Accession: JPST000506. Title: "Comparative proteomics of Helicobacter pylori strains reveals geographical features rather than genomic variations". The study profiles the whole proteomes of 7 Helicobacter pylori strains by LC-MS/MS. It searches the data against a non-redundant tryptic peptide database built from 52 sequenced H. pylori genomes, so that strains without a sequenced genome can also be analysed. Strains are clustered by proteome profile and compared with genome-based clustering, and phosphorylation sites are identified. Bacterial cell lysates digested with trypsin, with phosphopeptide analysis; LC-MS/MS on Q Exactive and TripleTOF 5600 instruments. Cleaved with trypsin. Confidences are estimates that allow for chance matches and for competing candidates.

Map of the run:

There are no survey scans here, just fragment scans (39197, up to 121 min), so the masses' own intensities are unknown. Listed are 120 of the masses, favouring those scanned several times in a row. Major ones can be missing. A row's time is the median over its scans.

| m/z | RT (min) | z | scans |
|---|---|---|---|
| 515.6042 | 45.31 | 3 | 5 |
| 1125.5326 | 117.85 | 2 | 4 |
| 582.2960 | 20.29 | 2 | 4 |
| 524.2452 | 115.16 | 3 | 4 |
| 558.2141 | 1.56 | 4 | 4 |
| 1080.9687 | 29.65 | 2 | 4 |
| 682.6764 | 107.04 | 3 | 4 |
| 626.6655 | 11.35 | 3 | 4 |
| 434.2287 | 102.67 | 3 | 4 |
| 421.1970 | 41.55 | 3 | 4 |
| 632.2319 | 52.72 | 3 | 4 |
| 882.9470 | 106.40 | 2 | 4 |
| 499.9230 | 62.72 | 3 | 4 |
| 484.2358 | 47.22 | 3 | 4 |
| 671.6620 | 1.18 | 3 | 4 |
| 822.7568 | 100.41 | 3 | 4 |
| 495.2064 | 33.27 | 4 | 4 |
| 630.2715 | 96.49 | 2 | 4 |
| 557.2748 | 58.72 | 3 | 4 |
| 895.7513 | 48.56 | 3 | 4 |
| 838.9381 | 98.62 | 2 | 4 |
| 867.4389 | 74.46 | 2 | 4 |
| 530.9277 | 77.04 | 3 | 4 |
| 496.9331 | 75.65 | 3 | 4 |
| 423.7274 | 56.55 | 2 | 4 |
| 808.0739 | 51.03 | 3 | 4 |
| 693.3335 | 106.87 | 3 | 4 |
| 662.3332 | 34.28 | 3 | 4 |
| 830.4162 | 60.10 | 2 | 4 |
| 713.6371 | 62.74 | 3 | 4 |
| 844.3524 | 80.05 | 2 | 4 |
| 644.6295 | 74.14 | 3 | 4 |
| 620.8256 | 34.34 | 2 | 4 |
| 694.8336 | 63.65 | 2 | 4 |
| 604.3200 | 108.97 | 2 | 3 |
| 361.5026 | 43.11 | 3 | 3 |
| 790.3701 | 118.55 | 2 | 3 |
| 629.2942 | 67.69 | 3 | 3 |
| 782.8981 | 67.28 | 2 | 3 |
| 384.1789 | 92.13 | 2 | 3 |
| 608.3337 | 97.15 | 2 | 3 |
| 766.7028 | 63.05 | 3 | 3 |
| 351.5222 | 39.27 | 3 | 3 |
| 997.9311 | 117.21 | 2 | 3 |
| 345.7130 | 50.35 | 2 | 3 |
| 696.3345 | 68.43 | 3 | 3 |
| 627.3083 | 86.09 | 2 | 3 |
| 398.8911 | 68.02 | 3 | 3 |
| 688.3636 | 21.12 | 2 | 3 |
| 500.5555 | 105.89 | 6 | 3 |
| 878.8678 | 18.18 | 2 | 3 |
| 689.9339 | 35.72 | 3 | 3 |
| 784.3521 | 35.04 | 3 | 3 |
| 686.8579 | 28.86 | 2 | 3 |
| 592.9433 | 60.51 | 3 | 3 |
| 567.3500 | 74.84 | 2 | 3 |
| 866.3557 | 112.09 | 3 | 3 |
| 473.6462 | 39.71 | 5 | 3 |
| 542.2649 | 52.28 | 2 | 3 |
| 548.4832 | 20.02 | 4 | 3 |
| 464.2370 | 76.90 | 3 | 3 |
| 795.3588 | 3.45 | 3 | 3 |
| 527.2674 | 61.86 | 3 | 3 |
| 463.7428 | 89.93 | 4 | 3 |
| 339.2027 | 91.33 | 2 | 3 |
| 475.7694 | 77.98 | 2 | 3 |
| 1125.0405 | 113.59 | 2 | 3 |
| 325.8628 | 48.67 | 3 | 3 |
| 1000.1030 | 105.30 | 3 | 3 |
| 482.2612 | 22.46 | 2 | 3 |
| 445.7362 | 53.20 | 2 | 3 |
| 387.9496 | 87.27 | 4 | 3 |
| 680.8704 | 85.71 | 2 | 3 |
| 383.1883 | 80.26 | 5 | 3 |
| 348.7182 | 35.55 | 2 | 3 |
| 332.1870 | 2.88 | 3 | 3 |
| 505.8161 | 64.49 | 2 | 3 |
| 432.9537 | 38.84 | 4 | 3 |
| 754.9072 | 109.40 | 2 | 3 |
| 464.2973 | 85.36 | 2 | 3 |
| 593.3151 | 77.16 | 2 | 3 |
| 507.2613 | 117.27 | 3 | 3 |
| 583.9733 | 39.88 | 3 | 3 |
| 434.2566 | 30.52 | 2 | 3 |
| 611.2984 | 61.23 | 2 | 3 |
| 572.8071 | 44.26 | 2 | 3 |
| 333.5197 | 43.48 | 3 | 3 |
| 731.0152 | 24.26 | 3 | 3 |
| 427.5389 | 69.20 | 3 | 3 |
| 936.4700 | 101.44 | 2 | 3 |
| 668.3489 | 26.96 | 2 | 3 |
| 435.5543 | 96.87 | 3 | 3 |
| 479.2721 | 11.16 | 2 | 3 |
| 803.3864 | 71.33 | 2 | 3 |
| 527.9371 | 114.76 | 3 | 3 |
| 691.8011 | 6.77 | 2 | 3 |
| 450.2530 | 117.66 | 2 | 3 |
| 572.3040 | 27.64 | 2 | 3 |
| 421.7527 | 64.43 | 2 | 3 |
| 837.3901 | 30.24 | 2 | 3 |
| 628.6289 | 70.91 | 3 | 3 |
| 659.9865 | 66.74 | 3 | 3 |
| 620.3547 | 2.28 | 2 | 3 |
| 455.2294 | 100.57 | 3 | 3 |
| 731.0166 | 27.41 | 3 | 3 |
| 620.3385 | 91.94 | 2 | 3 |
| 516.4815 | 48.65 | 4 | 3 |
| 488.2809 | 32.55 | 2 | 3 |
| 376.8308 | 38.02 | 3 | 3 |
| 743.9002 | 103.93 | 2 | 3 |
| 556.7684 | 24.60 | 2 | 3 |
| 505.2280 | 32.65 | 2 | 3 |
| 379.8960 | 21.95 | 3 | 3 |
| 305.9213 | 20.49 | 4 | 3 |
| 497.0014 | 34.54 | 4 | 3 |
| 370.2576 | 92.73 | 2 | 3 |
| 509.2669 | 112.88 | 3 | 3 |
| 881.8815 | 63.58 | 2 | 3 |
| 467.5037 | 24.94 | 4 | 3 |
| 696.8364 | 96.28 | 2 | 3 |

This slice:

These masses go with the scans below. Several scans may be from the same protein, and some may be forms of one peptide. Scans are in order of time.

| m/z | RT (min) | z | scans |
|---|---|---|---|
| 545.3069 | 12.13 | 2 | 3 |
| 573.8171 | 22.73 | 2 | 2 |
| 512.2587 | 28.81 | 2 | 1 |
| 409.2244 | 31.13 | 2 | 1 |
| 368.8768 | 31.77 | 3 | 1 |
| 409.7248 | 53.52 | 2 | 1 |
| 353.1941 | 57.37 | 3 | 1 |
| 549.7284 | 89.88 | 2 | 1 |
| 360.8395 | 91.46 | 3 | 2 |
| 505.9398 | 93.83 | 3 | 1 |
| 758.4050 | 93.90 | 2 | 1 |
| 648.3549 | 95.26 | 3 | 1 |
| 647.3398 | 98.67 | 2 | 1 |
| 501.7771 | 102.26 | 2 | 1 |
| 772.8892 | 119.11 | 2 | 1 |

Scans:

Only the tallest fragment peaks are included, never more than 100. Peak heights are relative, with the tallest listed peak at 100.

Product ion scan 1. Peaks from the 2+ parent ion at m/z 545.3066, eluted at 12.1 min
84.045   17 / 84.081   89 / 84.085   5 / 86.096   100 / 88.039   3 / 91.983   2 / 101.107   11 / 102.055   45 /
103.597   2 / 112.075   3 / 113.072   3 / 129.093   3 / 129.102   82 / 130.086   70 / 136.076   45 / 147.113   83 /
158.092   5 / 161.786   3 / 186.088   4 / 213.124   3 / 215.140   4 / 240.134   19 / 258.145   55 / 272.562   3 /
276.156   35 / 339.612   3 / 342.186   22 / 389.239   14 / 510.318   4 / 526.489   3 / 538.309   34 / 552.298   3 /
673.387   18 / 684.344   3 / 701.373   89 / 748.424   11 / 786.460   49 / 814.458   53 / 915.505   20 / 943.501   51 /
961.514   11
Interpreted peaks:
- 147.113: y1
- 276.156: y2
- 389.239: y3
- 552.298: y4
- 748.424: y6
- 186.088: b2
- 342.186: b3
- 538.309: b5
- 701.373: b6
- 814.458: b7
- 943.501: b8
- 129.102: y1-H2O
- 130.086: y1-NH3
- 258.145: y2-H2O
- 684.344: b6-NH3
- 158.092: a2
- 510.318: a5
- 786.460: a7
- 915.505: a8
- 84.045: Imm-E-H2O
- 84.081: Imm-K-NH3
- 86.096: Imm-L/I
- 101.107: Imm-K
- 102.055: Imm-E
- 136.076: Imm-Y
Ranking:
- NARPVYLEK (confidence 0.99)

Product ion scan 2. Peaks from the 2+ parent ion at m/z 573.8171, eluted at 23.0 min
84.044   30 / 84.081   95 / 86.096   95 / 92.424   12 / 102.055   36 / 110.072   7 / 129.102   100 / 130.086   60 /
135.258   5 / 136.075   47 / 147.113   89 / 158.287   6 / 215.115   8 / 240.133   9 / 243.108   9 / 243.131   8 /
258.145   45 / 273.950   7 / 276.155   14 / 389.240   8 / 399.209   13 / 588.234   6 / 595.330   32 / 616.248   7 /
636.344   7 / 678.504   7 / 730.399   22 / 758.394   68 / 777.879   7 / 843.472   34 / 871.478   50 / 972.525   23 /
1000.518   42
Relative to scan 1, this peptide measures about 57.02 Da heavier. The peaks in common include scan 1's y1, y2 and y3. Shifted by that mass: that scan's b2 to 243.108, b3 to 399.209, b5 to 595.330, b6 to 758.394, b7 to 871.478.
Interpreted peaks:
- 147.113: y1
- 276.155: y2
- 389.240: y3
- 243.108: b2
- 399.209: b3
- 595.330: b5
- 758.394: b6
- 871.478: b7
- 1000.518: b8
- 129.102: y1-H2O
- 130.086: y1-NH3
- 258.145: y2-H2O
- 215.115: a2
- 730.399: a6
- 972.525: a8
- 243.131: int LE
- 84.044: Imm-E-H2O
- 84.081: Imm-K-NH3
- 86.096: Imm-L/I
- 102.055: Imm-E
- 136.075: Imm-Y
Ranking:
- [+57.0215]-NARPVYLEK (confidence 0.60)

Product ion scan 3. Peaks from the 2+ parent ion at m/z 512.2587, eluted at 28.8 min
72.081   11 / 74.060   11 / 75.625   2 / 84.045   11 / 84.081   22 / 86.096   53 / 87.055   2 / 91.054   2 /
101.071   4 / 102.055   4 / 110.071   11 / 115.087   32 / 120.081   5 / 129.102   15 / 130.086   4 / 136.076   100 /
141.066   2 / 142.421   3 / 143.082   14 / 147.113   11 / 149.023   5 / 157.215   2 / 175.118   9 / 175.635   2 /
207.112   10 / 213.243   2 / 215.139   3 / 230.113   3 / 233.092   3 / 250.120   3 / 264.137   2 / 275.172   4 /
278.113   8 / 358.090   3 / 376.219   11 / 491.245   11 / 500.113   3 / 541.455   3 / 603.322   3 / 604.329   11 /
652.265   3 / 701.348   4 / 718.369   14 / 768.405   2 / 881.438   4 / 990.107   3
Interpreted peaks:
- 147.113: y1
- 275.172: y2
- 376.219: y3
- 491.245: y4
- 604.329: y5
- 718.369: y6
- 881.438: y7
- 143.082: b2
- 129.102: y1-H2O
- 130.086: y1-NH3
- 701.348: y6-NH3
- 115.087: a2
- 230.113: int TQ
- 250.120: int YN-CO
- 278.113: int YN
- 74.060: Imm-T
- 84.045: Imm-Q-NH3
- 84.081: Imm-K-NH3
- 86.096: Imm-L/I
- 87.055: Imm-N
- 101.071: Imm-Q
- 136.076: Imm-Y
Ranking:
- AAYNLDTQK (confidence 0.99)

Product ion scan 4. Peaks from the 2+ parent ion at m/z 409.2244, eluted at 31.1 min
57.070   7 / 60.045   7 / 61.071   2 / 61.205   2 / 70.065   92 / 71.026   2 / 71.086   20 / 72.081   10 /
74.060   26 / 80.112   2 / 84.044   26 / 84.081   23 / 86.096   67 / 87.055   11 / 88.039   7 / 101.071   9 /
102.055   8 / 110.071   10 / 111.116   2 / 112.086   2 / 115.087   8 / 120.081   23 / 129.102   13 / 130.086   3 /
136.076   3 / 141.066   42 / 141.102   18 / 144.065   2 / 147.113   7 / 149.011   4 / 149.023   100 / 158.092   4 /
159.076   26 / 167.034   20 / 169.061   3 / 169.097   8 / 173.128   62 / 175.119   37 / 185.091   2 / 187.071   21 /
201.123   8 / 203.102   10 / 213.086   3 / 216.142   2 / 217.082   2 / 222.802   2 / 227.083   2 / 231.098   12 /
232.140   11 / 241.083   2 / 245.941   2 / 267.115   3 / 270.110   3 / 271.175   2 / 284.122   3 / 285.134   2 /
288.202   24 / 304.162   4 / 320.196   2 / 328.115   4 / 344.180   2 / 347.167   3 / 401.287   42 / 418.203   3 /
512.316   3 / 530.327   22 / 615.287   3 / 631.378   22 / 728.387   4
Interpreted peaks:
- 175.119: y1
- 288.202: y2
- 401.287: y3
- 530.327: y4
- 631.378: y5
- 187.071: b2
- 158.092: y1-NH3
- 271.175: y2-NH3
- 512.316: y4-H2O
- 728.387: y6-H2O
- 169.061: b2-H2O
- 270.110: b3-H2O
- 159.076: a2
- 344.180: int TEI
- 74.060: Imm-T
- 84.044: Imm-E-H2O
- 86.096: Imm-L/I
- 88.039: Imm-D
- 102.055: Imm-E
- 112.086: Imm-R-NH3
Ranking:
- ADTEILR (confidence 0.95)

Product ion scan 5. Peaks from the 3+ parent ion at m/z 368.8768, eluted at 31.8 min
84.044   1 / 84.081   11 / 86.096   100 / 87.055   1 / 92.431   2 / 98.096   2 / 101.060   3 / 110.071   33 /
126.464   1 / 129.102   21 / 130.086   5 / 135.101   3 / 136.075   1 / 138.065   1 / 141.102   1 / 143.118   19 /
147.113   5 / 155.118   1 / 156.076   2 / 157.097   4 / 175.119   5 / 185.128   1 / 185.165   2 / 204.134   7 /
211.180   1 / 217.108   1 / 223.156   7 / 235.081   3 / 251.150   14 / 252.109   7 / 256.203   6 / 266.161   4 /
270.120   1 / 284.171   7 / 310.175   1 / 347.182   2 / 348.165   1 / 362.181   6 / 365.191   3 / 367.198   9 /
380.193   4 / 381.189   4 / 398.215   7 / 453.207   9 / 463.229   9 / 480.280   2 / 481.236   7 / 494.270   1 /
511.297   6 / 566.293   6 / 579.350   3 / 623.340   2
Interpreted peaks:
- 147.113: y1
- 284.171: y2
- 398.215: y3
- 511.297: y4
- 251.150: b2
- 380.193: b3
- 481.236: b4
- 129.102: y1-H2O
- 130.086: y1-NH3
- 266.161: y2-H2O
- 381.189: y3-NH3
- 494.270: y4-NH3
- 362.181: b3-H2O
- 463.229: b4-H2O
- 223.156: a2
- 252.109: int NH
- 365.191: int LNH
- 84.044: Imm-E-H2O
- 84.081: Imm-K-NH3
- 86.096: Imm-L/I
- 87.055: Imm-N
- 110.071: Imm-H
Ranking:
- HLETLLNHK (confidence 0.99)

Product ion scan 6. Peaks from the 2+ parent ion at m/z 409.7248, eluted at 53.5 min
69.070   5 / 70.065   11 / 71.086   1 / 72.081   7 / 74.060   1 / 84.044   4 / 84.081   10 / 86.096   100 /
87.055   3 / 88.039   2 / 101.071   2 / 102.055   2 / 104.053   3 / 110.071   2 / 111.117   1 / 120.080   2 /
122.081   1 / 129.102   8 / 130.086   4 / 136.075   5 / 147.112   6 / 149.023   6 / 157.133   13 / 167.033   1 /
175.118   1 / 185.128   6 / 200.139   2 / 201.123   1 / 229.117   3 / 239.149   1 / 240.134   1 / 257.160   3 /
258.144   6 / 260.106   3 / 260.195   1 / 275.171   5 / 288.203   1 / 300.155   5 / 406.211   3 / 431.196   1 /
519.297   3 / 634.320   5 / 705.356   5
Interpreted peaks:
- 147.112: y1
- 275.171: y2
- 406.211: y3
- 519.297: y4
- 634.320: y5
- 705.356: y6
- 185.128: b2
- 300.155: b3
- 129.102: y1-H2O
- 130.086: y1-NH3
- 257.160: y2-H2O
- 258.144: y2-NH3
- 157.133: a2
- 201.123: int DL-CO
- 229.117: int DL
- 260.106: int MQ
- 431.196: int ADLM
- 84.044: Imm-Q-NH3
- 84.081: Imm-K-NH3
- 86.096: Imm-L/I
- 88.039: Imm-D
- 101.071: Imm-Q
- 104.053: Imm-M
Ranking:
- IADLMQK (confidence 0.98)

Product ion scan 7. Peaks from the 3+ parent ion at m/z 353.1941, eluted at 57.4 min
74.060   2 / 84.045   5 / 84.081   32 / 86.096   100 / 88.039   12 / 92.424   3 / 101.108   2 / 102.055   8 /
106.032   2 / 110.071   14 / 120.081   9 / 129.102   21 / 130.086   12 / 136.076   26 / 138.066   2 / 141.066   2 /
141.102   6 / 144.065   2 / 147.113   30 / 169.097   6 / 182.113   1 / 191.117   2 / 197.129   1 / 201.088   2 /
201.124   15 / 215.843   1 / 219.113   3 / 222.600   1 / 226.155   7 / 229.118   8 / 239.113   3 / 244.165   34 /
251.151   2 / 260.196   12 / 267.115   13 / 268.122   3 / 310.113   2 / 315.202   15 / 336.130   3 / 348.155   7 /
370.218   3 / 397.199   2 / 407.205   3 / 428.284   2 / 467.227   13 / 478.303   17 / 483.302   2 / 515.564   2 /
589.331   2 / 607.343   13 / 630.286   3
Interpreted peaks:
- 147.113: y1
- 74.060: y1^2+
- 244.165: y2
- 315.202: y3
- 428.284: y4
- 467.227: b4
- 630.286: b5
- 129.102: y1-H2O
- 130.086: y1-NH3
- 226.155: y2-H2O
- 336.130: b3-H2O
- 88.039: a1
- 141.102: int AP-CO
- 169.097: int AP
- 239.113: int TH
- 251.151: int HL
- 84.081: Imm-K-NH3
- 86.096: Imm-L/I
- 101.108: Imm-K
- 110.071: Imm-H
- 136.076: Imm-Y
Ranking:
- DTHLYIAPK (confidence 0.98)

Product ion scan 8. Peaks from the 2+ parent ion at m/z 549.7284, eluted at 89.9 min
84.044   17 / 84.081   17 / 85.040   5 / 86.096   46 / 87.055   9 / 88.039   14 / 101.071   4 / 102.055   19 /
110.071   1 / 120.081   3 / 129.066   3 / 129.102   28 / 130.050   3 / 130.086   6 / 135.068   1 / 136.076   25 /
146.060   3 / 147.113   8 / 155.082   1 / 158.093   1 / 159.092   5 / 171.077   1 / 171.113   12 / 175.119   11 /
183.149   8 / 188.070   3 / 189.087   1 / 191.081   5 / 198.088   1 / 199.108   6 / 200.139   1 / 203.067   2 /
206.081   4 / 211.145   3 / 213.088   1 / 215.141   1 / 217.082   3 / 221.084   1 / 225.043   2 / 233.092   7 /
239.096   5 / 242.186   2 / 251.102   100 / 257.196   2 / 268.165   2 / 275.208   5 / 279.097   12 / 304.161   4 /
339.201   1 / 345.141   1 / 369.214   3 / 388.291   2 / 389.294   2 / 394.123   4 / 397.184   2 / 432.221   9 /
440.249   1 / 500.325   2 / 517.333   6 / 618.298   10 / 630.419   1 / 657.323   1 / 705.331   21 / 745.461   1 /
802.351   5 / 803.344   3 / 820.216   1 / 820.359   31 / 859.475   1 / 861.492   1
Interpreted peaks:
- 175.119: y1
- 304.161: y2
- 432.221: y3
- 618.298: y4
- 705.331: y5
- 820.359: y6
- 279.097: b2
- 394.123: b3
- 158.093: y1-NH3
- 802.351: y6-H2O
- 88.039: a1
- 251.102: a2
- 203.067: int DS
- 84.044: Imm-E-H2O
- 101.071: Imm-Q
- 102.055: Imm-E
- 136.076: Imm-Y
- 159.092: Imm-W
Ranking:
- DYDSWQER (confidence 0.99)

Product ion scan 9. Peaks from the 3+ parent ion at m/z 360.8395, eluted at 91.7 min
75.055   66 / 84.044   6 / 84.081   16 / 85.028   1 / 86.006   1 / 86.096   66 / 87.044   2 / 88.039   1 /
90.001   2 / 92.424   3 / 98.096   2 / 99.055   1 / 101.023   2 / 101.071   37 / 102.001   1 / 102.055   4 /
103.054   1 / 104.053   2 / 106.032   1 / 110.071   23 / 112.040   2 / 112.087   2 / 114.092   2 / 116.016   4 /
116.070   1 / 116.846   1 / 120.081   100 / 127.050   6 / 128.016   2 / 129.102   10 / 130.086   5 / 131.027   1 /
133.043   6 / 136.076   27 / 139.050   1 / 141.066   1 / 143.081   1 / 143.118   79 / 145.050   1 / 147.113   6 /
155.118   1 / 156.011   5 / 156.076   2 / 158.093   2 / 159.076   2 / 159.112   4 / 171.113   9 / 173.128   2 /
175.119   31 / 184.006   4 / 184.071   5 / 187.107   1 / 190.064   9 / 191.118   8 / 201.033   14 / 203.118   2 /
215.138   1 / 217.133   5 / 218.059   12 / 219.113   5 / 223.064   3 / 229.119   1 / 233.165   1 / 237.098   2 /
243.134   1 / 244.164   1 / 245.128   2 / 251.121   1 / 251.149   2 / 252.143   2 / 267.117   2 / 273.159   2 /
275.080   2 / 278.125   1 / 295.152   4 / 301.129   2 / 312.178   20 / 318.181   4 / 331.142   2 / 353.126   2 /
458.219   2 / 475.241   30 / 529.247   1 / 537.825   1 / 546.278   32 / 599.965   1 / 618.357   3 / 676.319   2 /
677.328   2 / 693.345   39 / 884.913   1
Interpreted peaks:
- 175.119: y1
- 312.178: y2
- 475.241: y3
- 546.278: y4
- 693.345: y5
- 218.059: b2
- 275.080: b3
- 158.093: y1-NH3
- 295.152: y2-NH3
- 458.219: y3-NH3
- 529.247: y4-NH3
- 676.319: y5-NH3
- 190.064: a2
- 143.118: int GI-CO
- 171.113: int GI
- 191.118: int FA-CO
- 219.113: int FA
- 301.129: int YH
- 318.181: int GIF
- 331.142: int C[+57.0215]GI
- 86.096: Imm-L/I
- 110.071: Imm-H
- 112.087: Imm-R-NH3
- 120.081: Imm-F
- 133.043: Imm-C(cam)
- 136.076: Imm-Y
Ranking:
- GC[+57.0215]GIFAYHR (confidence 0.99)

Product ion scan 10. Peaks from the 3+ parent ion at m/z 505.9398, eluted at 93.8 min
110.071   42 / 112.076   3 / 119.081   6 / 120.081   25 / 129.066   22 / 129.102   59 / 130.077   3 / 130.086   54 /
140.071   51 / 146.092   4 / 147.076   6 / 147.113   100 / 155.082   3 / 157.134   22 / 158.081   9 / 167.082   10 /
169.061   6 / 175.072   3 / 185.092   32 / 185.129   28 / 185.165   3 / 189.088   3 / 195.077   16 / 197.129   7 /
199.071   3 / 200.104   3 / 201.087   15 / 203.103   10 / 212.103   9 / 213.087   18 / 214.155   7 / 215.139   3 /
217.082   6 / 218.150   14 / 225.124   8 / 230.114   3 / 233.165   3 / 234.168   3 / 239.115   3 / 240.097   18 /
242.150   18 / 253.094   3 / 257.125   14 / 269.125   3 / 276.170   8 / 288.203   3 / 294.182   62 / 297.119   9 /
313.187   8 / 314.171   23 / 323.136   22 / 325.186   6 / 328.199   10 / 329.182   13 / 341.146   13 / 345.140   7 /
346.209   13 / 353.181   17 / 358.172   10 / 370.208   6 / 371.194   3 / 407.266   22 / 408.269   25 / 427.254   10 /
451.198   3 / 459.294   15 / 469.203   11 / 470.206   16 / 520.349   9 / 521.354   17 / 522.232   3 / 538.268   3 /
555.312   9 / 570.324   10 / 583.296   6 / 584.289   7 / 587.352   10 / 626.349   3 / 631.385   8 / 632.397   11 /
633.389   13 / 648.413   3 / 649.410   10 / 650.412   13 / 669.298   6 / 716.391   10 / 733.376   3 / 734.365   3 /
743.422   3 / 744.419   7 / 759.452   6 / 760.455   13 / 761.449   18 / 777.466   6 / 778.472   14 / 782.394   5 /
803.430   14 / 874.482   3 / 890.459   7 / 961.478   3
Interpreted peaks:
- 147.113: y1
- 218.150: y2
- 346.209: y3
- 459.294: y4
- 587.352: y5
- 294.182: y5^2+
- 716.391: y6
- 803.430: y7
- 890.459: y8
- 185.129: b2
- 314.171: b3
- 427.254: b4
- 555.312: b5
- 626.349: b6
- 129.102: y1-H2O
- 130.086: y1-NH3
- 328.199: y3-H2O
- 329.182: y3-NH3
- 570.324: y5-NH3
- 157.134: a2
- 313.187: int LQA
- 345.140: int SEQ
- 353.181: int ELQ-H2O
- 370.208: int QIQ
- 371.194: int ELQ
Ranking:
- LAELQASSEQIQAK (confidence 0.99)

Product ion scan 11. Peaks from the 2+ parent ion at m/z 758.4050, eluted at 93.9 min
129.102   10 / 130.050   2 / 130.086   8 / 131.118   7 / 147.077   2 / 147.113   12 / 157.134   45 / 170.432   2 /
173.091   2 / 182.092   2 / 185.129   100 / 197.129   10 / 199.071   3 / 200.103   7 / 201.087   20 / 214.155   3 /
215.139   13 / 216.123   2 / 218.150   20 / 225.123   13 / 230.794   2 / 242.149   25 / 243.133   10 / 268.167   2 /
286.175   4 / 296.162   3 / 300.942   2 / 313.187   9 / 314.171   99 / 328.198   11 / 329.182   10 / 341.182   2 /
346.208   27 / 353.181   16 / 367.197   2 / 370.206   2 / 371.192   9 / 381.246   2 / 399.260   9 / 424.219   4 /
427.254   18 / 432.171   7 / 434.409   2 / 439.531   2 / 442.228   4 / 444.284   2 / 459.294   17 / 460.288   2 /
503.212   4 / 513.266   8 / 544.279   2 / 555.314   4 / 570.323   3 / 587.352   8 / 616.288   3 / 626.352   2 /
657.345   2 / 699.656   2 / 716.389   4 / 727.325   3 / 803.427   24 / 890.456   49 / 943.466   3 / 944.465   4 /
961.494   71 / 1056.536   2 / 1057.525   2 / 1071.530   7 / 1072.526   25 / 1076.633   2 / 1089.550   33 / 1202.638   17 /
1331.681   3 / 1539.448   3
The same neutral mass as scan 10, at another charge and at about the same time. The peaks in common include scan 10's y1, y2, y3, y4, y5, y6, y7 and y8.
Interpreted peaks:
- 147.113: y1
- 218.150: y2
- 346.208: y3
- 459.294: y4
- 587.352: y5
- 716.389: y6
- 803.427: y7
- 890.456: y8
- 961.494: y9
- 1089.550: y10
- 1202.638: y11
- 1331.681: y12
- 185.129: b2
- 314.171: b3
- 427.254: b4
- 555.314: b5
- 626.352: b6
- 1057.525: b10
- 129.102: y1-H2O
- 130.086: y1-NH3
- 328.198: y3-H2O
- 329.182: y3-NH3
- 570.323: y5-NH3
- 944.465: y9-NH3
- 1072.526: y10-NH3
- 657.345: y12-H2O^2+
- 296.162: b3-H2O
- 157.134: a2
- 286.175: a3
- 399.260: a4
- 173.091: int AE-CO
- 200.103: int QA
- 201.087: int AE
- 214.155: int LQ-CO
- 215.139: int EL-CO
- 225.123: int EL-H2O
- 242.149: int LQ
- 243.133: int EL
- 313.187: int LQA
- 353.181: int ELQ-H2O
- 370.206: int QIQ
- 371.192: int ELQ
- 432.171: int SSEQ
- 442.228: int AELQ
Ranking:
- LAELQASSEQIQAK (confidence 0.99)

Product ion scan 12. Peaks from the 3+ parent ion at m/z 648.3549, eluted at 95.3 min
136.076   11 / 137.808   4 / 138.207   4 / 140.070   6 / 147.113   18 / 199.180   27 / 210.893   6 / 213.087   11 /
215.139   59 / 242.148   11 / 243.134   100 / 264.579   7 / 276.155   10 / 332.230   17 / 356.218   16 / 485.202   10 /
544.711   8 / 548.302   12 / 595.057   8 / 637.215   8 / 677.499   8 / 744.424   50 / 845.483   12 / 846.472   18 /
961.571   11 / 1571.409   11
Interpreted peaks:
- 147.113: y1
- 332.230: y2
- 548.302: y4
- 744.424: y6
- 243.134: b2
- 356.218: b3
- 215.139: a2
- 242.148: int IQ
Ranking:
- IEIIQTSNAQTPVTDK[+57.0215]K (confidence 0.25)
- IEILQTSNAQTPVTDK[+57.0215]K (confidence 0.15)
Leucine and isoleucine cannot be told apart here.

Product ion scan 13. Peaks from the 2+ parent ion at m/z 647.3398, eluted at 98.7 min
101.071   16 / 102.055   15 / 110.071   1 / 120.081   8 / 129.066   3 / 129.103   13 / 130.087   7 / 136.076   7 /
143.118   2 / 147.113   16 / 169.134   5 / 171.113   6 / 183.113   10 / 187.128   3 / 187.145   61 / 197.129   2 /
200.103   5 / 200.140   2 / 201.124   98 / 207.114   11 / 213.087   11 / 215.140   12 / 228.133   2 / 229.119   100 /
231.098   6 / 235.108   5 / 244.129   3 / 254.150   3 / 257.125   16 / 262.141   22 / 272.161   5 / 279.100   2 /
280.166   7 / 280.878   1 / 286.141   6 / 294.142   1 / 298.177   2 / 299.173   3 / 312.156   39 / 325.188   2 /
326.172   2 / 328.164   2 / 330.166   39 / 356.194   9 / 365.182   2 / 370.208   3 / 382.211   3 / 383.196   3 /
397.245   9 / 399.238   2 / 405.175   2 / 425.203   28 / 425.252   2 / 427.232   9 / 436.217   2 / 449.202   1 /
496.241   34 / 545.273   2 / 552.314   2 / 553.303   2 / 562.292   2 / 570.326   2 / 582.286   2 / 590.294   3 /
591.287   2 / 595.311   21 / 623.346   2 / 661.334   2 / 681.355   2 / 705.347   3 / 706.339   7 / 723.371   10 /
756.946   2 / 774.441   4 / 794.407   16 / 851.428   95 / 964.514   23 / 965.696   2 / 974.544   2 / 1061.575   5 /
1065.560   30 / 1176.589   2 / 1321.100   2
Interpreted peaks:
- 147.113: y1
- 262.141: y2
- 425.203: y3
- 496.241: y4
- 595.311: y5
- 723.371: y6
- 794.407: y7
- 851.428: y8
- 964.514: y9
- 1065.560: y10
- 229.119: b2
- 330.166: b3
- 129.103: y1-H2O
- 130.087: y1-NH3
- 244.129: y2-H2O
- 706.339: y6-NH3
- 1176.589: y11-H2O
- 312.156: b3-H2O
- 553.303: b6-H2O
- 681.355: b7-H2O
- 201.124: a2
- 129.066: int GA
- 143.118: int LG-CO
- 171.113: int LG
- 187.145: int TL-CO
- 197.129: int TL-H2O
- 200.103: int AQ
- 200.140: int QV-CO
- 207.114: int AY-CO
- 213.087: int ET-H2O
- 215.140: int TL
- 228.133: int QV
- 231.098: int ET
- 235.108: int AY
- 254.150: int TLG-H2O
- 257.125: int GAQ
- 272.161: int TLG
- 279.100: int YD
- 299.173: int AQV
- 356.194: int GAQV
- 370.208: int LGAQ
- 449.202: int VAYD
- 101.071: Imm-Q
- 102.055: Imm-E
- 136.076: Imm-Y
Ranking:
- VETLGAQVAYDK (confidence 0.99)

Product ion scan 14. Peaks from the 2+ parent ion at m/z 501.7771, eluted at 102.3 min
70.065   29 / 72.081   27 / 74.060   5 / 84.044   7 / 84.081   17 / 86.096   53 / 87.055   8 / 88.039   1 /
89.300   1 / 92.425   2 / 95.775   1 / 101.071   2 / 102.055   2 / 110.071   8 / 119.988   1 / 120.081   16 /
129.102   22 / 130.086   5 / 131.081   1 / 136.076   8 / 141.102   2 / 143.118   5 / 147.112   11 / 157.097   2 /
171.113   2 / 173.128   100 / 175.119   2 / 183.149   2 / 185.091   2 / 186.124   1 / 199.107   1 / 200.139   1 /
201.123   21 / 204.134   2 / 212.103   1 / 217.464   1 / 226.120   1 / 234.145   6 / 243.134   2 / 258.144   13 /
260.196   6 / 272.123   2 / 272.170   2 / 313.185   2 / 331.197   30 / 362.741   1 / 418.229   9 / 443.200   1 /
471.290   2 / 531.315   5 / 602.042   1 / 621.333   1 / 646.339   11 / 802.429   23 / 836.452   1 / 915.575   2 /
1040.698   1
Interpreted peaks:
- 147.112: y1
- 234.145: y2
- 331.197: y3
- 418.229: y4
- 531.315: y5
- 646.339: y6
- 802.429: y8
- 201.123: b2
- 258.144: b3
- 129.102: y1-H2O
- 130.086: y1-NH3
- 313.185: y3-H2O
- 173.128: a2
- 143.118: int LG-CO
- 157.097: int GV
- 171.113: int LG
- 185.091: int SP
- 272.123: int GVD
- 70.065: Imm-P
- 72.081: Imm-V
- 84.081: Imm-K-NH3
- 86.096: Imm-L/I
- 88.039: Imm-D
Ranking:
- SLGVDLSPSK (confidence 0.99)

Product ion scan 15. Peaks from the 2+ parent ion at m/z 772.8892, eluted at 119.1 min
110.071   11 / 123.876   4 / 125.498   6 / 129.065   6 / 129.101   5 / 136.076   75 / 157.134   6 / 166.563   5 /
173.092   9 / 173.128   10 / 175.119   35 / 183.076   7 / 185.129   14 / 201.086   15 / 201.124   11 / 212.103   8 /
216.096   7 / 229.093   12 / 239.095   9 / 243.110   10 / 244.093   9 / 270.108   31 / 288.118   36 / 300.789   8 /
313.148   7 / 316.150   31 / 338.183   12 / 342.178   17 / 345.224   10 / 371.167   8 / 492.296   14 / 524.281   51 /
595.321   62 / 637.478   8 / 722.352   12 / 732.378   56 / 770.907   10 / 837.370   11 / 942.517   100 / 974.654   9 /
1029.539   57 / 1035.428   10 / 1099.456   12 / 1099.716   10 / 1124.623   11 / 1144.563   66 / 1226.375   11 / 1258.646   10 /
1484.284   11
Interpreted peaks:
- 175.119: y1
- 338.183: y2
- 524.281: y4
- 595.321: y5
- 732.378: y6
- 942.517: y8
- 1029.539: y9
- 1144.563: y10
- 201.086: b2
- 288.118: b3
- 183.076: b2-H2O
- 270.108: b3-H2O
- 173.092: a2
- 173.128: int SL-CO
- 201.124: int SL
- 316.150: int SLD
- 110.071: Imm-H
- 136.076: Imm-Y
Ranking:
- EASLDSPIHASVYR (confidence 0.99)

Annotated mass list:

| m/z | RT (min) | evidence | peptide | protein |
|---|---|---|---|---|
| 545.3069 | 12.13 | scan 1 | NARPVYLEK | sodB |
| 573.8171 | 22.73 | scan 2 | [+57.0215]-NARPVYLEK (uncertain) | sodB, if the peptide is right |
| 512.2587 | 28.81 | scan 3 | AAYNLDTQK | sodB |
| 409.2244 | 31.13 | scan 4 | ADTEILR | Class II aldolase/adducin N-terminal domain-containing protein (A0AAN1K363) |
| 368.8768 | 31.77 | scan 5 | HLETLLNHK | HP_0117 (or a close relative) |
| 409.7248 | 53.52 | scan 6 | IADLMQK | Lipase (A0A4Y4X1Q0) |
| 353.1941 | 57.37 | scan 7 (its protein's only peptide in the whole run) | DTHLYIAPK | rqcP (rests on one peptide) |
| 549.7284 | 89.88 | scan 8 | DYDSWQER | Class II aldolase/adducin N-terminal domain-containing protein (A0AAN1K363) |
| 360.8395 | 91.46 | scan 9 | GC[+57.0215]GIFAYHR | Class II aldolase/adducin N-terminal domain-containing protein (A0AAN1K363) |
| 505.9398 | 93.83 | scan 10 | LAELQASSEQIQAK | Lipase (A0A4Y4X1Q0) |
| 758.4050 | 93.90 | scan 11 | LAELQASSEQIQAK | Lipase (A0A4Y4X1Q0) |
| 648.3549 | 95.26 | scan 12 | IEIIQTSNAQTPVTDK[+57.0215]K (only a guess) | sodB, if the peptide is right |
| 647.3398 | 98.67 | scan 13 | VETLGAQVAYDK | Lipase (A0A4Y4X1Q0) |
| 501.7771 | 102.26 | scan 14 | SLGVDLSPSK | HP_0117 (or a close relative) |
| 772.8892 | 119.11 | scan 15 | EASLDSPIHASVYR | Class II aldolase/adducin N-terminal domain-containing protein (A0AAN1K363) |

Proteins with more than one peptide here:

- Scans 1 and 3: 2 peptides of Superoxide dismutase [Fe] (sodB, P43312). These scans cover residues 124-132 and 168-176 of its 213 residues. Scans 2 and 12 may belong here too.
- Scans 4, 8, 9 and 15: 4 peptides of Class II aldolase/adducin N-terminal domain-containing protein (C2842_00600, A0AAN1K363). These scans cover residues 97-110, 158-172 and 186-194 of its 231 residues.
- Scans 5 and 14: 2 peptides of UPF0026 protein HP_0117 (HP_0117, P56080). These scans cover residues 21-30 and 284-292 of its 308 residues. Each could also come from a close relative.
- Scans 6, 10, 11 and 13: 3 peptides of Lipase (B0X69_02455, A0A4Y4X1Q0). These scans cover residues 193-199, 259-270 and 402-415 of its 510 residues.